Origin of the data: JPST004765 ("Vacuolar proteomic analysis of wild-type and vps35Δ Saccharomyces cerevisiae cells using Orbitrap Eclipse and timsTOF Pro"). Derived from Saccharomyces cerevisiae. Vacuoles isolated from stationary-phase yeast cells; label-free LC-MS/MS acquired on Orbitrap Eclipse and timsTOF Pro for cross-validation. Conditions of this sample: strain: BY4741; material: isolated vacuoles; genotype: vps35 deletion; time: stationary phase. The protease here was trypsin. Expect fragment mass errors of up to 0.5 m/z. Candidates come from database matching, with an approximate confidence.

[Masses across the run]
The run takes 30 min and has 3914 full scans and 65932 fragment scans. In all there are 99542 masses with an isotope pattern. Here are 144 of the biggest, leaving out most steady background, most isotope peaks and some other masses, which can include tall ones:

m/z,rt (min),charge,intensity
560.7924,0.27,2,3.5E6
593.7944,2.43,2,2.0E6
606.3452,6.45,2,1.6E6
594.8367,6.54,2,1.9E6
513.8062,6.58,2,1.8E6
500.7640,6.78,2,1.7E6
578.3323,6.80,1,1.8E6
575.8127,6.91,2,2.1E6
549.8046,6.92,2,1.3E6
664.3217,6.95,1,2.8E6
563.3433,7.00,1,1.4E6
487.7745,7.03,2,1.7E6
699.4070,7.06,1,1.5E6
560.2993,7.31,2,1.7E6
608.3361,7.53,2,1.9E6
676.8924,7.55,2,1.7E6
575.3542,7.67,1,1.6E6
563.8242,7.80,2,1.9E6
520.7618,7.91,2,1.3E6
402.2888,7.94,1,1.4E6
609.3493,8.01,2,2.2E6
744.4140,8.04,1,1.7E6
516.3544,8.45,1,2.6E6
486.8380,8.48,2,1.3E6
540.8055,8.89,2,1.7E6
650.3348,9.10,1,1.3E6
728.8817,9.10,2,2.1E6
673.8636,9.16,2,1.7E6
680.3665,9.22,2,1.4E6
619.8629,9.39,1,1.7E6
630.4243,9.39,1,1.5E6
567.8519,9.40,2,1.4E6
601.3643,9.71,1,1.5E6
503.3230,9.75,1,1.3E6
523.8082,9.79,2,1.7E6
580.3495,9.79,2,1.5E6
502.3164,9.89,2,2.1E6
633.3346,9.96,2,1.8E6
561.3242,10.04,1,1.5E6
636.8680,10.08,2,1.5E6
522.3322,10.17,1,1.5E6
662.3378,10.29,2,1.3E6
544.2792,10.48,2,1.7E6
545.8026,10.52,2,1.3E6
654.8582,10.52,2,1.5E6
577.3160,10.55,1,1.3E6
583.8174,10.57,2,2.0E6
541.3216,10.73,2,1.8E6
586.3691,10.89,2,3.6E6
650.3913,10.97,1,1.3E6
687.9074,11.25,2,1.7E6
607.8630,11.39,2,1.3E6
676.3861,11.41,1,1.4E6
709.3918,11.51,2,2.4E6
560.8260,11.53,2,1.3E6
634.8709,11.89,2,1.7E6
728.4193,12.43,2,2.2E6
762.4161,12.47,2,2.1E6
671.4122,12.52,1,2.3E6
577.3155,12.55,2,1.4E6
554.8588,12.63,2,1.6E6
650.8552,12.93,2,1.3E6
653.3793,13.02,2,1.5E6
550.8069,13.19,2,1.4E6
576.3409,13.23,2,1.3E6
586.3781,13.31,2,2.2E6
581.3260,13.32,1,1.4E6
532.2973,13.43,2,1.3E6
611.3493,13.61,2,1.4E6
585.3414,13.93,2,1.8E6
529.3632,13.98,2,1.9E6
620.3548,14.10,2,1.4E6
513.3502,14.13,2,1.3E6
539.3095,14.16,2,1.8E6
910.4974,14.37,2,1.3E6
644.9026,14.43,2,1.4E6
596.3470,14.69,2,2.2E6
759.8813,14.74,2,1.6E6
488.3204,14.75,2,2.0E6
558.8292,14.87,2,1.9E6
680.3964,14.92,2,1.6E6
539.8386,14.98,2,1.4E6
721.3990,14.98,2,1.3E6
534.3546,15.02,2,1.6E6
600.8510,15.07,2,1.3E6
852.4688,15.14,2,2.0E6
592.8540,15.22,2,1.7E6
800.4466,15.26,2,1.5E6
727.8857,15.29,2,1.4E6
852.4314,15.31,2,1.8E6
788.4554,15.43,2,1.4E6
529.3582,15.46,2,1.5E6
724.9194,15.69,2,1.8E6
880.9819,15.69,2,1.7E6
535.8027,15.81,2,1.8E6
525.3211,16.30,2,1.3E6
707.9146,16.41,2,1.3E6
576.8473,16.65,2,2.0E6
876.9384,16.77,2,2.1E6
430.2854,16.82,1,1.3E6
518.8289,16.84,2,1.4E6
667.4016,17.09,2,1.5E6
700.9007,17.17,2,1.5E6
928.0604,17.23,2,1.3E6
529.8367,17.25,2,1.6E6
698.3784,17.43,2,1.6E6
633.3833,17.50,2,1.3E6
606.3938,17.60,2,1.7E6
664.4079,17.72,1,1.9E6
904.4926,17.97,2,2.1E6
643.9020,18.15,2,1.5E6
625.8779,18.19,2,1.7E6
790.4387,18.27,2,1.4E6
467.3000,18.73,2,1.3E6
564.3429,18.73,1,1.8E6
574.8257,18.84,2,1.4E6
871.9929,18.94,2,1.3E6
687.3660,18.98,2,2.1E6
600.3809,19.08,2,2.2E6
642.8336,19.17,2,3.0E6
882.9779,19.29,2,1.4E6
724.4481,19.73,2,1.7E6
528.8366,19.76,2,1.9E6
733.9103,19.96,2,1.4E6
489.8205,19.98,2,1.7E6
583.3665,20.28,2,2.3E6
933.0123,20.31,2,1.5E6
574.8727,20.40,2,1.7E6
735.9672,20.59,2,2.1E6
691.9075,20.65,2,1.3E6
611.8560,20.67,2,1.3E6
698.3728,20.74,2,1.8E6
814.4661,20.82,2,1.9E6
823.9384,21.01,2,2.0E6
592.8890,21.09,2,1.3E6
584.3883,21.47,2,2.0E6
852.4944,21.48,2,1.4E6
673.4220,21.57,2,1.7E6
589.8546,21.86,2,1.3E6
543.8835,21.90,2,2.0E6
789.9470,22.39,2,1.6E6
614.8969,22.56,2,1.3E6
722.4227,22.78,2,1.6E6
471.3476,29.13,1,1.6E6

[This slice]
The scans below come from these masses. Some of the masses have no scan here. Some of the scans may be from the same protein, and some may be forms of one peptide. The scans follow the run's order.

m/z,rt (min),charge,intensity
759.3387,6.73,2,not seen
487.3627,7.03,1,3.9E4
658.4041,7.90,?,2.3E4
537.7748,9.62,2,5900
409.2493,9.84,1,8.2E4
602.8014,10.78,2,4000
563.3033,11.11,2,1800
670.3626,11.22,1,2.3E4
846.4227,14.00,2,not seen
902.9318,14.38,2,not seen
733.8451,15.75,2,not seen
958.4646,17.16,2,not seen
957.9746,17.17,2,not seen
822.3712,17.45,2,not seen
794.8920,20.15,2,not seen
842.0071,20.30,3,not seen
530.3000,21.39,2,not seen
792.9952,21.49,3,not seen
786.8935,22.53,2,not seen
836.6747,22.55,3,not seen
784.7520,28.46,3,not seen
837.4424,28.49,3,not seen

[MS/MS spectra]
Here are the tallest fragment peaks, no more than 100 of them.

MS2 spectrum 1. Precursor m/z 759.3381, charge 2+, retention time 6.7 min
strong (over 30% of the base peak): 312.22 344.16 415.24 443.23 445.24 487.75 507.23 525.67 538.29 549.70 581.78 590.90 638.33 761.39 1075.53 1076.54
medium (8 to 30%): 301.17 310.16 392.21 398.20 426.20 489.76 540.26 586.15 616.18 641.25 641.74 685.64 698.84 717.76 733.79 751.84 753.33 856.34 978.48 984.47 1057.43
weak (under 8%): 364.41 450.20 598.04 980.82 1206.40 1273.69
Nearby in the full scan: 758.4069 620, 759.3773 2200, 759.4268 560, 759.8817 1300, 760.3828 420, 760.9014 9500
Peak assignments: 312.22 (y2 +HR) | 638.33 (y5 +PND) | 753.33 (y6 +D) | 978.48 (y8 +PQ) | 489.76 (y8^2) | 1075.53 (y9 +P) | 538.29 (y9^2) | 344.16 (b3 +NDN) | 443.23 (b4 +V) | 540.26 (b5 +P) | 1206.40 (b11) | 1057.43 (y9-H2O) | 426.20 (b4-NH3) | 415.24 (a4)
ID: NDNVPPQDPNDHR
Confidence: near certain
Other contenders: none

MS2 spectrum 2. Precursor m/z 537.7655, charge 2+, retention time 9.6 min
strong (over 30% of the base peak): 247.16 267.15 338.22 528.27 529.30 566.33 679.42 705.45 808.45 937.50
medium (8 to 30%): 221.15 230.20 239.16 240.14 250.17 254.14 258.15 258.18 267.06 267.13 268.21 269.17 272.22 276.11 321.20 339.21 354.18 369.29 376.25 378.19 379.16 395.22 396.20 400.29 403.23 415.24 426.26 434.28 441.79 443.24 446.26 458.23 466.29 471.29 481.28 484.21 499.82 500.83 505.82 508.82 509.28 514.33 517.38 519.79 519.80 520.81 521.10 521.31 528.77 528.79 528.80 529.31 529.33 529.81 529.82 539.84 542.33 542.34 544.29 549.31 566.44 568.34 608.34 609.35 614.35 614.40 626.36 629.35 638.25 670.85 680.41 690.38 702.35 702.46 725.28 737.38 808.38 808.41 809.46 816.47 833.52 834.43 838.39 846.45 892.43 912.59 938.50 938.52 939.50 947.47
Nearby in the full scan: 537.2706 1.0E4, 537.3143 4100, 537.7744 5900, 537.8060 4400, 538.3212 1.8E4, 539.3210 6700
Peak assignments: 338.22 (y2 +YR) | 566.33 (y4 +VE) | 679.42 (y5 +L) | 808.45 (y6 +E) | 937.50 (y7 +E) | 267.15 (b2 +HE) | 396.20 (b3 +E) | 509.28 (b4 +L) | 608.34 (b5 +V) | 737.38 (b6 +E) | 321.20 (y2-NH3) | 549.31 (y4-NH3) | 378.19 (b3-H2O) | 239.16 (a2) | 528.27 (p-H2O^2) | 680.41 (y5 13C) | 809.46 (y6 13C) | 938.50 (y7 13C)
ID: HEELVEYR
Confidence: near certain
Other contenders: none

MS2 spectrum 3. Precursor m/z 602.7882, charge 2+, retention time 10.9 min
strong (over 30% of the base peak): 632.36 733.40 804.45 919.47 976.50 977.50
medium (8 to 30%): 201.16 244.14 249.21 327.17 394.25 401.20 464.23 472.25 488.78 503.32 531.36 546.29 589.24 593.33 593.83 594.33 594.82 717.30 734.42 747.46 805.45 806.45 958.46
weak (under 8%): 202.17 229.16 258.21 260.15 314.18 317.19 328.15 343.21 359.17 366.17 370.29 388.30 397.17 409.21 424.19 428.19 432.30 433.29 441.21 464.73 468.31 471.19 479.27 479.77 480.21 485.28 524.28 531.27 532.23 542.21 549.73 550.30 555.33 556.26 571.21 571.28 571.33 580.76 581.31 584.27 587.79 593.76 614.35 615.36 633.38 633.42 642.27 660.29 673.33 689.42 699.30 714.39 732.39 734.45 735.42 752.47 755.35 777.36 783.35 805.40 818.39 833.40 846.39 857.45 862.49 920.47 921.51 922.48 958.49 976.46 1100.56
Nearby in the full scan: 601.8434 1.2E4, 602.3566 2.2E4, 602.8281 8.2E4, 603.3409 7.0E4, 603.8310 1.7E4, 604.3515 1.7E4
Peak assignments: 260.15 (y2 +IK) | 388.30 (y3 +Q) | 503.32 (y4 +D) | 632.36 (y5 +E) | 733.40 (y6 +T) | 804.45 (y7 +A) | 919.47 (y8 +D) | 976.50 (y9 +G) | 488.78 (y9^2) | 229.16 (b2 +DI) | 401.20 (b4 +GD) | 472.25 (b5 +A) | 370.29 (y3-H2O) | 485.28 (y4-H2O) | 614.35 (y5-H2O) | 958.46 (y9-H2O) | 555.33 (b6-H2O) | 201.16 (a2) | 258.21 (a3) | 593.83 (p-H2O^2) | 633.38 (y5 13C) | 734.42 (y6 13C) | 805.40 (y7 13C) | 920.47 (y8 13C) | 977.50 (y9 13C)
ID: DIGDATEDQIK
Confidence: near certain
Other contenders: none

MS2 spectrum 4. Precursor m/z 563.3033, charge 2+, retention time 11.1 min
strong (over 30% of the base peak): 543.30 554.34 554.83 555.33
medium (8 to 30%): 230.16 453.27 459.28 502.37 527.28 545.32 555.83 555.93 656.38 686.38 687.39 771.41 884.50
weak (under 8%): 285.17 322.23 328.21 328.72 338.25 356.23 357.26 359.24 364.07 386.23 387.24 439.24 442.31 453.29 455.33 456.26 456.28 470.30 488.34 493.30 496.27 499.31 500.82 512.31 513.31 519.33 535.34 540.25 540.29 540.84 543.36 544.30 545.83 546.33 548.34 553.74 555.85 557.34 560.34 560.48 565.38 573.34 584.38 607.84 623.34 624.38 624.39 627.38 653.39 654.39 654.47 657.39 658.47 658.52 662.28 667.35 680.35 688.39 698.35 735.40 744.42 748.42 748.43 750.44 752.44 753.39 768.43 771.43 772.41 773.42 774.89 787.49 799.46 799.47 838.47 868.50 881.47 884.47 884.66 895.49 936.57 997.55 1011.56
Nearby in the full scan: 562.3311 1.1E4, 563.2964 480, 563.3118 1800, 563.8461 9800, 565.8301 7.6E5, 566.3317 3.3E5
Peak assignments: 456.26 (y4) | 543.30 (y5 +S) | 656.38 (y6 +I) | 771.41 (y7 +D) | 884.50 (y8 +I) | 997.55 (y9 +I) | 470.30 (b4) | 439.24 (y4-NH3) | 753.39 (y7-H2O) | 338.25 (b3-NH3) | 453.27 (b4-NH3) | 565.38 (b5-H2O) | 653.39 (b6-NH3) | 442.31 (a4) | 554.34 (p-H2O^2) | 657.39 (y6 13C)
ID: QIIDISHGSR
Confidence: near certain
Other contenders: none

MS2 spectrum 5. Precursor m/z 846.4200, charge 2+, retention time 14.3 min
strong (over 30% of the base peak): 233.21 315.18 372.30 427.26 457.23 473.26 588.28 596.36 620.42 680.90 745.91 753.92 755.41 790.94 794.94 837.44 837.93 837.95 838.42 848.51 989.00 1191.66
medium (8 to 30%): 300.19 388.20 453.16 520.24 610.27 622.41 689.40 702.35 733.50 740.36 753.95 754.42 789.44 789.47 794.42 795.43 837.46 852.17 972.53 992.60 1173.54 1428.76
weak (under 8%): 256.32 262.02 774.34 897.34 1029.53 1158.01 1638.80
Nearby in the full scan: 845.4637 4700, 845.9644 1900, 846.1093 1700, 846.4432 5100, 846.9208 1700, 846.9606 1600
Peak assignments: 372.30 (y3 +KPK) | 473.26 (y4 +T) | 620.42 (y5 +F) | 733.50 (y6 +L) | 1191.66 (y10) | 596.36 (y10^2) | 689.40 (y11^2 +W) | 753.92 (y12^2 +E) | 789.44 (y13^2 +A) | 315.18 (b3 +NAE) | 588.28 (b5 +WS) | 702.35 (b6 +N) | 972.53 (y8-H2O) | 837.44 (p-H2O^2)
ID: NAEWSNQELFTKPK
Confidence: near certain
Other contenders: none

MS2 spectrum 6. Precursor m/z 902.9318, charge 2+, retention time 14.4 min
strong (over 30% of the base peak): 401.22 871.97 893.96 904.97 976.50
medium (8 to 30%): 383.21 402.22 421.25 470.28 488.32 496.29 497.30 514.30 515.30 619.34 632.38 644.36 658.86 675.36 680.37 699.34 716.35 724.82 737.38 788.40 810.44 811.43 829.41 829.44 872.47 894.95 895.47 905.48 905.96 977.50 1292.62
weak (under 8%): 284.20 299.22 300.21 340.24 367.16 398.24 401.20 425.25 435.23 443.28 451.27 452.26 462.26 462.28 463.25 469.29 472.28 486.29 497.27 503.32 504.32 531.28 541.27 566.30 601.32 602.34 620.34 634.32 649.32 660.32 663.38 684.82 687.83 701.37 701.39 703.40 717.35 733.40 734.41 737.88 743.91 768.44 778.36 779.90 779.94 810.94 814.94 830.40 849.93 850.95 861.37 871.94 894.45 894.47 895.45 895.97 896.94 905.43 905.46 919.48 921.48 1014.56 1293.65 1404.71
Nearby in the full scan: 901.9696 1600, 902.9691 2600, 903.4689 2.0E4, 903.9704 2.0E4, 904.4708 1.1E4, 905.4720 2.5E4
Relative to scan 3, this peptide measures about 600.29 Da heavier. Recurring here: scan 3's y4, y5, y6, y8 and y9. Moved by the same mass: scan 3's b2 to 829.44 (b8 here), y7 to 1404.71 (y13 here).
Peak assignments: 503.32 (y4) | 632.38 (y5 +E) | 733.40 (y6 +T) | 919.48 (y8 +DA) | 976.50 (y9 +G) | 1404.71 (y13) | 810.44 (y15^2 +NT) | 300.21 (b3 +GQN) | 401.22 (b4 +T) | 514.30 (b5 +I) | 601.32 (b6 +S) | 716.35 (b7 +D) | 829.44 (b8 +I) | 383.21 (b4-H2O) | 496.29 (b5-H2O) | 497.30 (b5-NH3) | 699.34 (b7-NH3) | 811.43 (b8-H2O) | 893.96 (p-H2O^2) | 717.35 (b7 13C) | 830.40 (b8 13C) | 977.50 (y9 13C)
ID: GQNTISDIGDATEDQIK
Confidence: near certain
Other contenders: none

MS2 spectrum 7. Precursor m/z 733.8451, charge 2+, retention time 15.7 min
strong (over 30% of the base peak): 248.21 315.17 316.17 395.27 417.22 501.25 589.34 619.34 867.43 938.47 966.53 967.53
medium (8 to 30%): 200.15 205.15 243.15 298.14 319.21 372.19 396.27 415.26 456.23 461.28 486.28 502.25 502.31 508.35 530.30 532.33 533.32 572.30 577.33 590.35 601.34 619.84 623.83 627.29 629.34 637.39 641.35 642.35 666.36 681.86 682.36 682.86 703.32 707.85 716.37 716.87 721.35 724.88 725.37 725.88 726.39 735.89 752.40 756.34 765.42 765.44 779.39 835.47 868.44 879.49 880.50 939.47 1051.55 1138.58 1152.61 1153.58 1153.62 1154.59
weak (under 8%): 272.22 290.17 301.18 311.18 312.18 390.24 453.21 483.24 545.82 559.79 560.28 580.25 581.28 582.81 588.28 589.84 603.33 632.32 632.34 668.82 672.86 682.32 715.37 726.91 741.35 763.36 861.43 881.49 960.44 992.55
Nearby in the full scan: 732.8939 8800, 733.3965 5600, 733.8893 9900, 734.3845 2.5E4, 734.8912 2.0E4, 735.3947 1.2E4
Compared with scan 5, the neutral mass is about 225.15 Da lighter. Shared peaks include that scan's b3 and b5. Moved by the same mass, divided by the ion's charge: scan 5's y4 to 248.21 (y2 here), y5 to 395.27 (y3 here), y6 to 508.35 (y4 here), y10 to 966.53 (y8 here), y12^2 to 641.35 (y10^2 here).
Peak assignments: 248.21 (y2 +TK) | 395.27 (y3 +F) | 508.35 (y4 +L) | 637.39 (y5 +E) | 765.44 (y6 +Q) | 879.49 (y7 +N) | 966.53 (y8 +S) | 1152.61 (y9 +W) | 641.35 (y10^2 +E) | 315.17 (b3 +NAE) | 501.25 (b4 +W) | 588.28 (b5 +S) | 619.34 (y5-H2O) | 861.43 (y7-H2O) | 298.14 (b3-NH3) | 483.24 (b4-H2O) | 560.28 (a5) | 724.88 (p-H2O^2) | 396.27 (y3 13C) | 502.25 (b4 13C) | 880.50 (y7 13C) | 1153.58 (y9 13C)
ID: NAEWSNQELFTK
Confidence: near certain
Other contenders: none

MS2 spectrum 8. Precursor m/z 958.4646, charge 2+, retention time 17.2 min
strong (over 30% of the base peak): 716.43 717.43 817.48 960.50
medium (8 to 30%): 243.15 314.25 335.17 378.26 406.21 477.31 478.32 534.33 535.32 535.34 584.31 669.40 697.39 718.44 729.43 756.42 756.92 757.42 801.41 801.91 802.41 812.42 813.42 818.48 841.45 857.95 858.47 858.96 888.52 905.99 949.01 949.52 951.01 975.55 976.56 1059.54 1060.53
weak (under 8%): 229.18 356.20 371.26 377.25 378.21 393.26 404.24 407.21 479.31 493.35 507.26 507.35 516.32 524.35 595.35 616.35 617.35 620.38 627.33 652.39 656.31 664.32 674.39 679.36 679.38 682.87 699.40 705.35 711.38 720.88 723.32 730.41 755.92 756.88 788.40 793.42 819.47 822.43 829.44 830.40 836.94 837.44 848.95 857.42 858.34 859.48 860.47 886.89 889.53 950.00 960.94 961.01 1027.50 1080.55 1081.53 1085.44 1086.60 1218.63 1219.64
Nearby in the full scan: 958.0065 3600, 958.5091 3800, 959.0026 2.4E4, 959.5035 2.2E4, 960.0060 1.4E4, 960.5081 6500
Peak assignments: 377.25 (y3 +TTR) | 716.43 (y6 +PEL) | 817.48 (y7 +T) | 888.52 (y8 +A) | 975.55 (y9 +S) | 1219.64 (y11 +DQ[+0.9840]) | 801.91 (y14^2 +YGY) | 858.47 (y15^2 +I) | 314.25 (b3 +SLI) | 477.31 (b4 +Y) | 534.33 (b5 +G) | 697.39 (b6 +Y) | 812.42 (b7 +D) | 699.40 (y6-NH3) | 1086.60 (y10-H2O) | 516.32 (b5-H2O) | 679.38 (b6-H2O) | 669.40 (a6) | 949.52 (p-H2O^2) | 717.43 (y6 13C) | 818.48 (y7 13C) | 889.53 (y8 13C)
ID: SLIYGYDQ[+0.9840]SATPELTTR
Confidence: long shot
Other contenders: SLIYGYDQSATPELTTR as its M+1 isotope [long shot]
Deamidation and a 13C precursor both add about 1 Da.

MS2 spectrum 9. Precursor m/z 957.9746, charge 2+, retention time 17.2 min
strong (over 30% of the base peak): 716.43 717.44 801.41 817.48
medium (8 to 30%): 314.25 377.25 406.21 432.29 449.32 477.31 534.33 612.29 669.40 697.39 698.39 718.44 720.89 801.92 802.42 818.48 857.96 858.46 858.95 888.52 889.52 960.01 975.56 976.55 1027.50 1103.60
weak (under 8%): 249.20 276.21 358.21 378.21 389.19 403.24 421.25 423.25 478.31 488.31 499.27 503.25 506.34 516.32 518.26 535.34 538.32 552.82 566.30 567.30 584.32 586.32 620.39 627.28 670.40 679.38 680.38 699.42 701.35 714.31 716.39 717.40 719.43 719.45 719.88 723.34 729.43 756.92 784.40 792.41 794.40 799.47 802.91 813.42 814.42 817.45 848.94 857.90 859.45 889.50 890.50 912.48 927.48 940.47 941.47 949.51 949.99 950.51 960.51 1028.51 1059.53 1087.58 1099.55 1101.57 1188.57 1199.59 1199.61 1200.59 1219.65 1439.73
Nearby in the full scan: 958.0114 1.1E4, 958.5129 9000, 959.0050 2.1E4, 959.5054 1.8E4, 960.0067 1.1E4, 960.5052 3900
Peak assignments: 276.21 (y2 +TR) | 377.25 (y3 +T) | 716.43 (y6 +PEL) | 817.48 (y7 +T) | 888.52 (y8 +A) | 975.56 (y9 +S) | 488.31 (y9^2) | 1103.60 (y10 +Q) | 719.88 (y13^2 +GYD) | 801.41 (y14^2 +Y) | 857.96 (y15^2 +I) | 314.25 (b3 +SLI) | 477.31 (b4 +Y) | 534.33 (b5 +G) | 697.39 (b6 +Y) | 940.47 (b8 +DQ) | 1027.50 (b9 +S) | 1199.61 (b11 +AT) | 799.47 (y7-H2O) | 516.32 (b5-H2O) | 679.38 (b6-H2O) | 794.40 (b7-H2O) | 449.32 (a4) | 506.34 (a5) | 669.40 (a6) | 784.40 (a7) | 912.48 (a8) | 378.21 (y3 13C) | 535.34 (b5 13C) | 717.40 (y6 13C) | 889.50 (y8 13C) | 1028.51 (b9 13C)
ID: SLIYGYDQSATPELTTR
Confidence: near certain
Other contenders: none

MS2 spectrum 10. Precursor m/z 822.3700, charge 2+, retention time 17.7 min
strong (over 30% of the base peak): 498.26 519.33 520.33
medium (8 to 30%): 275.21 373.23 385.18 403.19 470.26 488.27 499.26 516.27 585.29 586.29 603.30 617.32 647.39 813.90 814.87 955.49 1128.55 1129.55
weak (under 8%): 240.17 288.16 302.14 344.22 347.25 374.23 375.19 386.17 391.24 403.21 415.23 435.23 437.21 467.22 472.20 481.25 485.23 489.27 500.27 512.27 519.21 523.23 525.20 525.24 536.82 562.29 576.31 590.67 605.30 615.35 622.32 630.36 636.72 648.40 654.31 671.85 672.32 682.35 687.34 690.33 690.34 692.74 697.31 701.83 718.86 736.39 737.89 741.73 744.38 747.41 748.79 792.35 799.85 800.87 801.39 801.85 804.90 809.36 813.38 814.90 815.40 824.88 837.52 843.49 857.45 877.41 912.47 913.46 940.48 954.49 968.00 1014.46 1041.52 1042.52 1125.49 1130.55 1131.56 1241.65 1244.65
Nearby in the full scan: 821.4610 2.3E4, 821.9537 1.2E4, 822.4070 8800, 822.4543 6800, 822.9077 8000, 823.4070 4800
Peak assignments: 275.21 (y2 +QK) | 519.33 (y4 +PF) | 647.39 (y5 +Q) | 954.49 (y7 +C[+57.0215]F) | 1041.52 (y8 +S) | 1128.55 (y9 +S) | 1241.65 (y10 +I) | 302.14 (b3 +N[+0.9840]GE) | 403.19 (b4 +T) | 516.27 (b5 +I) | 603.30 (b6 +S) | 690.33 (b7 +S) | 1125.49 (b10 +C[+57.0215]FQ) | 630.36 (y5-NH3) | 385.18 (b4-H2O) | 498.26 (b5-H2O) | 585.29 (b6-H2O) | 672.32 (b7-H2O) | 375.19 (a4) | 488.27 (a5) | 520.33 (y4 13C) | 648.40 (y5 13C) | 1042.52 (y8 13C) | 1129.55 (y9 13C)
ID: N[+0.9840]GETISSC[+57.0215]FQPFQK
Confidence: near certain
Other contenders: none

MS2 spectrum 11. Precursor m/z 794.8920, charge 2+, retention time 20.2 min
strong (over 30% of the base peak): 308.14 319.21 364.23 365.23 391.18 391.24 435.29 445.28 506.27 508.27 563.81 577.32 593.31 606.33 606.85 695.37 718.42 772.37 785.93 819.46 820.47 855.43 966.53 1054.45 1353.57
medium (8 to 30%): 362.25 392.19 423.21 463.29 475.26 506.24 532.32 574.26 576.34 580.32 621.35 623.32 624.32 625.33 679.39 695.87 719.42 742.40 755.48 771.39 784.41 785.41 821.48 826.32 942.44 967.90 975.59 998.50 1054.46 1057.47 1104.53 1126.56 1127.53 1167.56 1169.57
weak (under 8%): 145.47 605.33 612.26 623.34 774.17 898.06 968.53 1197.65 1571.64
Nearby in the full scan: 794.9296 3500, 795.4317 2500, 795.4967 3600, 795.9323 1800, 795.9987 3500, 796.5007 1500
Peak assignments: 391.18 (y3 +M[+15.9949]PK) | 506.27 (y4 +D) | 718.42 (y6 +LV) | 819.46 (y7 +T) | 966.53 (y8 +F) | 1126.56 (y9 +C[+57.0215]) | 563.81 (y9^2) | 364.23 (b3 +TVY) | 463.29 (b4 +V) | 623.32 (b5 +C[+57.0215]) | 445.28 (b4-H2O) | 435.29 (a4) | 742.40 (a6) | 785.93 (p-H2O^2) | 719.42 (y6 13C) | 820.47 (y7 13C) | 1127.53 (y9 13C)
ID: TVYVC[+57.0215]FTLVDM[+15.9949]PK
Confidence: near certain
Other contenders: none

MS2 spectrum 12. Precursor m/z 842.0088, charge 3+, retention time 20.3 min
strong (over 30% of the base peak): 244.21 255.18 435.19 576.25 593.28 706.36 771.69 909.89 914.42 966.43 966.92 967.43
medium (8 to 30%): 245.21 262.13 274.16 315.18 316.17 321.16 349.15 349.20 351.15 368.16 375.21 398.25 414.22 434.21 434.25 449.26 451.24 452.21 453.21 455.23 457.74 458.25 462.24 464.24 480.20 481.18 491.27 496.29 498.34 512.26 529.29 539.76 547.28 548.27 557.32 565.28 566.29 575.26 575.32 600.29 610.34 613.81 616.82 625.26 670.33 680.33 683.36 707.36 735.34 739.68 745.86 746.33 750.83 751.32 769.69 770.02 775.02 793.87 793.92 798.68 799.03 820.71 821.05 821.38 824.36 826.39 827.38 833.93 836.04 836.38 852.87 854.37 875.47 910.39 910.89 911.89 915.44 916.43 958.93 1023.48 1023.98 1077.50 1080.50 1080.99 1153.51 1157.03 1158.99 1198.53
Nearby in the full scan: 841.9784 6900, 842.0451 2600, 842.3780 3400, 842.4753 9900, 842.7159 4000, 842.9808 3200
Peak assignments: 244.21 (y2 +PK) | 496.29 (y4 +HD) | 827.38 (y7 +TDD) | 914.42 (y8 +S) | 1077.50 (y9 +Y) | 909.89 (y15^2) | 966.43 (y16^2 +I) | 1153.51 (y19^2 +M[+15.9949]NL) | 480.20 (b4) | 593.28 (b5 +L) | 706.36 (b6 +I) | 821.38 (b7 +D) | 575.26 (b5-H2O) | 576.25 (b5-NH3) | 565.28 (a5) | 707.36 (b6 13C) | 915.44 (y8 13C)
ID: MSM[+15.9949]NLIDGFDC[+57.0215]FYSTDDHDPK
Confidence: very likely
Other contenders: M[+15.9949]SMNLIDGFDC[+57.0215]FYSTDDHDPK [long shot]
The doubt is over which residue is modified.

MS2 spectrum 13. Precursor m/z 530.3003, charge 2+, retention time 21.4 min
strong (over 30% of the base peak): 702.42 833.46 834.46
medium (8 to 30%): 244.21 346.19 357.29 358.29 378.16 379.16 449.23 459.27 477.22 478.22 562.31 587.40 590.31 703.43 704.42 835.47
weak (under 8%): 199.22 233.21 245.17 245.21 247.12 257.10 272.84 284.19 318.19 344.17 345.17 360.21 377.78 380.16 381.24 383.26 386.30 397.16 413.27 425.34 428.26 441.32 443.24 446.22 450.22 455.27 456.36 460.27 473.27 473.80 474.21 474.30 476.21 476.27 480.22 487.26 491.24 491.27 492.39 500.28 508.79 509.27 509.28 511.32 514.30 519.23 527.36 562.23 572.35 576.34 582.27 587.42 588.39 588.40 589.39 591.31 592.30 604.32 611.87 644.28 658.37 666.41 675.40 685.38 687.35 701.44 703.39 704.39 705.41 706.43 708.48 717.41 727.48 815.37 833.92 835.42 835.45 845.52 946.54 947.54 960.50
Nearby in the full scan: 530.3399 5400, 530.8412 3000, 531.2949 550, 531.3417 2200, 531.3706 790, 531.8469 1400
Peak assignments: 244.21 (y2 +PK) | 357.29 (y3 +L) | 456.36 (y4 +V) | 587.40 (y5 +M) | 702.42 (y6 +D) | 833.46 (y7 +M) | 946.54 (y8 +I) | 358.29 (b3 +LIM) | 473.27 (b4 +D) | 604.32 (b5 +M) | 703.43 (b6 +V) | 455.27 (b4-H2O) | 199.22 (a2) | 704.39 (b6 13C) | 947.54 (y8 13C)
ID: LIMDMVLPK
Confidence: near certain
Other contenders: none

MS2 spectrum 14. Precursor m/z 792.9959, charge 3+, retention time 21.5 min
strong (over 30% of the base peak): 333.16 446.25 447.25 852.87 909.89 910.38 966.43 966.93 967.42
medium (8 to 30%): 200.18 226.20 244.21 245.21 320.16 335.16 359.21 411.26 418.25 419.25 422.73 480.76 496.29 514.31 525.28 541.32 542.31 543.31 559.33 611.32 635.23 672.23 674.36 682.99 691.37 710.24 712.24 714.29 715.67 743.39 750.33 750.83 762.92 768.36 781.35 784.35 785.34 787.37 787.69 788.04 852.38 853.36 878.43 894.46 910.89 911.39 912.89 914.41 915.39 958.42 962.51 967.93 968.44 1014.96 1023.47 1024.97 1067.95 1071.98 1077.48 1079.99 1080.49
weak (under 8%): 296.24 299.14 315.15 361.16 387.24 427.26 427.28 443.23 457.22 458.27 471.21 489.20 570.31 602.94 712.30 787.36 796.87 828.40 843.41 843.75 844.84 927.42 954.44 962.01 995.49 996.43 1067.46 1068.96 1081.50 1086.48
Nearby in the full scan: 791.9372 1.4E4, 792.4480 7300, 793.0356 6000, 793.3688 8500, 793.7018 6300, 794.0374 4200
Compared with scan 12, the neutral mass is about 147.04 Da lighter. Recurring here: scan 12's y2, y4, y8, y9, y15^2 and y16^2. Shifted by that mass, divided by the ion's charge: that scan's b4 to 333.16 (b3 here), b5 to 446.25 (b4 here), b6 to 559.33 (b5 here), b7 to 674.36 (b6 here), y19^2 to 1079.99 (y18^2 here).
Peak assignments: 244.21 (y2 +PK) | 359.21 (y3 +D) | 496.29 (y4 +H) | 611.32 (y5 +D) | 914.41 (y8 +STD) | 1077.48 (y9 +Y) | 750.33 (y12^2 +DC[+57.0215]F) | 852.38 (y14^2 +GF) | 909.89 (y15^2 +D) | 966.43 (y16^2 +I) | 1079.99 (y18^2 +NL) | 333.16 (b3 +SMN) | 446.25 (b4 +L) | 559.33 (b5 +I) | 674.36 (b6 +D) | 878.43 (b8 +GF) | 1067.46 (b18^2) | 226.20 (y2-H2O) | 843.41 (y14-H2O^2) | 315.15 (b3-H2O) | 541.32 (b5-H2O) | 418.25 (a4) | 787.37 (p-H2O^3) | 447.25 (b4 13C) | 915.39 (y8 13C)
ID: SMNLIDGFDC[+57.0215]FYSTDDHDPK
Confidence: near certain
Other contenders: none

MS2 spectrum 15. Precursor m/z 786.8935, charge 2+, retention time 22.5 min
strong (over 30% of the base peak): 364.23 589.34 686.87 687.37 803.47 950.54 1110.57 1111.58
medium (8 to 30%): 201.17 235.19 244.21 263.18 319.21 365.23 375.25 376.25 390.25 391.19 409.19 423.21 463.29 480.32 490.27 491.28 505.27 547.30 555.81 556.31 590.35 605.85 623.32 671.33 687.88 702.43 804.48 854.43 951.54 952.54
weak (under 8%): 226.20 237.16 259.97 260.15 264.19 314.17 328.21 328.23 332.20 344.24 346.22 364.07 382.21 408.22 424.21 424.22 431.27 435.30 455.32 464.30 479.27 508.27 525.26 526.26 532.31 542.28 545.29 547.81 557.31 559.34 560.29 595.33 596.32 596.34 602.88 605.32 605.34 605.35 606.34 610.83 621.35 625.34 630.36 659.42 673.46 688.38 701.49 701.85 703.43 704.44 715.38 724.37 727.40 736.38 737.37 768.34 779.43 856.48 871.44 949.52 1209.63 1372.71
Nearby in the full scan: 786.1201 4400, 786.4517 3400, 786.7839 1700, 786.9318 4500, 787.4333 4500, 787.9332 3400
Relative to scan 11, this peptide measures about 16.00 Da lighter. Shared peaks include scan 11's b3, b4 and b5. Moved by the same mass: scan 11's y3 to 375.25, y4 to 490.27, y6 to 702.43, y7 to 803.47, y8 to 950.54.
Peak assignments: 244.21 (y2 +PK) | 375.25 (y3 +M) | 490.27 (y4 +D) | 589.34 (y5 +V) | 702.43 (y6 +L) | 803.47 (y7 +T) | 950.54 (y8 +F) | 1110.57 (y9 +C[+57.0215]) | 555.81 (y9^2) | 1209.63 (y10 +V) | 1372.71 (y11 +Y) | 686.87 (y11^2) | 736.38 (y12^2 +V) | 201.17 (b2 +TV) | 364.23 (b3 +Y) | 463.29 (b4 +V) | 623.32 (b5 +C[+57.0215]) | 871.44 (b7 +FT) | 226.20 (y2-H2O) | 346.22 (b3-H2O) | 435.30 (a4) | 595.33 (a5) | 365.23 (b3 13C) | 464.30 (b4 13C) | 590.35 (y5 13C) | 703.43 (y6 13C) | 804.48 (y7 13C) | 951.54 (y8 13C) | 1111.58 (y9 13C)
ID: TVYVC[+57.0215]FTLVDMPK
Confidence: near certain
Other contenders: none

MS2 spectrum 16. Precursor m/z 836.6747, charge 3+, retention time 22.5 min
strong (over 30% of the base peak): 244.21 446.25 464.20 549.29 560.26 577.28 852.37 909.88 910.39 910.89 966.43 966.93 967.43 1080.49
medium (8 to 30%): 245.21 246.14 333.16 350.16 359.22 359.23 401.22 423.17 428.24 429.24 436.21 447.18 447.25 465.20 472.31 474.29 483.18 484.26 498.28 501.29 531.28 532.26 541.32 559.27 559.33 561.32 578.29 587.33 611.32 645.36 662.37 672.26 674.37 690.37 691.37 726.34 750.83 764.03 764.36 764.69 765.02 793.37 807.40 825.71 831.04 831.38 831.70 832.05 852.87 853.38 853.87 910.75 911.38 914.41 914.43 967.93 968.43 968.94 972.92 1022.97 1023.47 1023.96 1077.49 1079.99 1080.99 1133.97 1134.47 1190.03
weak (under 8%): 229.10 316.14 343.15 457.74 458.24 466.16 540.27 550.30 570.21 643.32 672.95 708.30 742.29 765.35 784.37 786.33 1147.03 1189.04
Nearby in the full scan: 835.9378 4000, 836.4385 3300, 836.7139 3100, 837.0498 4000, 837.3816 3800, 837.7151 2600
Against scan 12, the neutral mass is about 16.00 Da lighter. Shared peaks include scan 12's y2, y8, y9, y15^2 and y16^2. Moved by the same mass: that scan's b4 to 464.20, b5 to 577.28, b6 to 690.37.
Peak assignments: 244.21 (y2 +PK) | 359.22 (y3 +D) | 611.32 (y5 +DH) | 726.34 (y6 +D) | 914.43 (y8 +ST) | 457.74 (y8^2) | 1077.49 (y9 +Y) | 852.37 (y14^2) | 909.88 (y15^2 +D) | 966.43 (y16^2 +I) | 1022.97 (y17^2 +L) | 1079.99 (y18^2 +N) | 1189.04 (y20^2 +SM) | 350.16 (b3 +MSM) | 464.20 (b4 +N) | 577.28 (b5 +L) | 690.37 (b6 +I) | 708.30 (y6-H2O) | 446.25 (b4-H2O) | 559.27 (b5-H2O) | 560.26 (b5-NH3) | 436.21 (a4) | 662.37 (a6) | 549.29 (a5 or y13^3) | 831.04 (p-H2O^3) | 561.32 (b5-NH3 13C) | 578.29 (b5 13C) | 691.37 (b6 13C)
ID: MSMNLIDGFDC[+57.0215]FYSTDDHDPK
Confidence: near certain
Other contenders: none

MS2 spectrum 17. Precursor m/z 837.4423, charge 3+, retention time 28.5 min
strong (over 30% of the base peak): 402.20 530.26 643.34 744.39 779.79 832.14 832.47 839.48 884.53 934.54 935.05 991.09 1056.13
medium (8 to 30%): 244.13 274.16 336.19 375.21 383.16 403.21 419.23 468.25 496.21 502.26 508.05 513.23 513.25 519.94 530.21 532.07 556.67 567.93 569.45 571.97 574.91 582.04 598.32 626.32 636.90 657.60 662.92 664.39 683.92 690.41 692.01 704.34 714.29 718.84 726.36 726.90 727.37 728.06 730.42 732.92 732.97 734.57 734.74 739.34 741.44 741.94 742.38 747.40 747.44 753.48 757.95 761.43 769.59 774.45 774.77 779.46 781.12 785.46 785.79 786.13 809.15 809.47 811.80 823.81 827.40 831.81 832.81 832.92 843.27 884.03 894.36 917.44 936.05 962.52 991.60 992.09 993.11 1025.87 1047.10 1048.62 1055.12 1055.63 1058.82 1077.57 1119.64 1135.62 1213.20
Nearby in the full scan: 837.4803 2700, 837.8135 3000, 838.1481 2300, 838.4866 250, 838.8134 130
Peak assignments: 244.13 (y2 +PK) | 786.13 (y13^2) | 884.03 (y15^2 +PV) | 934.54 (y16^2 +T) | 991.09 (y17^2 +I) | 1055.12 (y18^2 +Q) | 1119.64 (y19^2 +E) | 402.20 (b4) | 530.26 (b5 +Q) | 643.34 (b6 +I) | 744.39 (b7 +T) | 839.48 (b15^2) | 962.52 (b17^2 +MD) | 1077.57 (b19^2 +MV) | 513.25 (b5-NH3) | 626.32 (b6-NH3) | 727.37 (b7-NH3) | 726.36 (b13^2 or b7-H2O)
ID: SANEQITPVIFHNLIMDMVLPK
Confidence: near certain
Other contenders: none

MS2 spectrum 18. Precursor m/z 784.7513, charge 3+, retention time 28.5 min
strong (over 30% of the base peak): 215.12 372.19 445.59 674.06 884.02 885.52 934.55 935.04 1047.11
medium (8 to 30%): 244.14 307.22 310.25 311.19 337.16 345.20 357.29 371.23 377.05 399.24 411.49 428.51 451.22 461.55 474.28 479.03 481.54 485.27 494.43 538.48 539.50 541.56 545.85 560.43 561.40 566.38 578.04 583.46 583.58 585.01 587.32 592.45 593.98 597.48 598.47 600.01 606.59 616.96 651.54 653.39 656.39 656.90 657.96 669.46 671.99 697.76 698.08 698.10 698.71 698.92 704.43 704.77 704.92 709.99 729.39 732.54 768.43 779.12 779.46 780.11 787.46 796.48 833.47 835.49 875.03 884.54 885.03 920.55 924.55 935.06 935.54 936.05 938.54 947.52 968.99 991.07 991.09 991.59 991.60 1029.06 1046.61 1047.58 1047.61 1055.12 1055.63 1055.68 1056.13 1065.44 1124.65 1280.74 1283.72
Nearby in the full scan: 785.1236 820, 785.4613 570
Against scan 17, the neutral mass is about 158.07 Da lighter. Recurring here: that scan's y16^2 and y17^2. Shifted by that mass: scan 17's b5 to 372.19 (b3 here), b6 to 485.27 (b4 here).
Peak assignments: 357.29 (y3 +LPK) | 833.47 (y7) | 729.39 (y12^2) | 835.49 (y14^2 +VI) | 934.55 (y16^2 +TP) | 991.07 (y17^2 +I) | 372.19 (b3 +NEQ) | 485.27 (b4 +I) | 244.14 (y2 or b2) | 587.32 (y5 or y10^2) | 1055.12 (y18^2 or b18^2) | 779.12 (p-H2O^3)
ID: NEQITPVIFHNLIMDMVLPK
Confidence: near certain
Other contenders: none

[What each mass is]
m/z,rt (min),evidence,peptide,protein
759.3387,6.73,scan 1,NDNVPPQDPNDHR,SSM4
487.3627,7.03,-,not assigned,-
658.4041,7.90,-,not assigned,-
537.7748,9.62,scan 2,HEELVEYR,NYV1
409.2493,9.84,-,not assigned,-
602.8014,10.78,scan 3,DIGDATEDQIK,NYV1
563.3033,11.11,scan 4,QIIDISHGSR,SSM4
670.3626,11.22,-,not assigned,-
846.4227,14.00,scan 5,NAEWSNQELFTKPK,SSM4
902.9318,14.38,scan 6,GQNTISDIGDATEDQIK,NYV1
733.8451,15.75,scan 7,NAEWSNQELFTK,SSM4
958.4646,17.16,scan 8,SLIYGYDQ[+0.9840]SATPELTTR (only a guess),"SSM4, if the peptide is right"
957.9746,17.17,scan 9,SLIYGYDQSATPELTTR,SSM4
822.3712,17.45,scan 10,N[+0.9840]GETISSC[+57.0215]FQPFQK,NYV1
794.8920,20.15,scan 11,TVYVC[+57.0215]FTLVDM[+15.9949]PK,NYV1
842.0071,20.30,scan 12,MSM[+15.9949]NLIDGFDC[+57.0215]FYSTDDHDPK (site uncertain),NYV1
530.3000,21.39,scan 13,LIMDMVLPK,NYV1
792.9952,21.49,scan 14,SMNLIDGFDC[+57.0215]FYSTDDHDPK,NYV1
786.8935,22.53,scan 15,TVYVC[+57.0215]FTLVDMPK,NYV1
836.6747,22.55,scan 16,MSMNLIDGFDC[+57.0215]FYSTDDHDPK,NYV1
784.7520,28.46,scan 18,NEQITPVIFHNLIMDMVLPK,NYV1
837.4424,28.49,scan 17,SANEQITPVIFHNLIMDMVLPK,NYV1

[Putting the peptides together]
- Scans 1, 4, 5, 7 and 9: 5 peptides of ERAD-associated E3 ubiquitin-protein ligase DOA10 (SSM4, P40318). These scans cover residues 173-189, 302-314, 854-867 and 1241-1250 of its 1319 residues. Scan 8 may belong here too.
- Scans 2, 3, 6, 10, 11, 12, 13, 14, 15, 16, 17 and 18: 10 peptides of Vacuolar v-SNARE NYV1 (NYV1, Q12255). These scans cover residues 14-27, 36-57, 69-102, 136-143 and 160-176 of its 253 residues.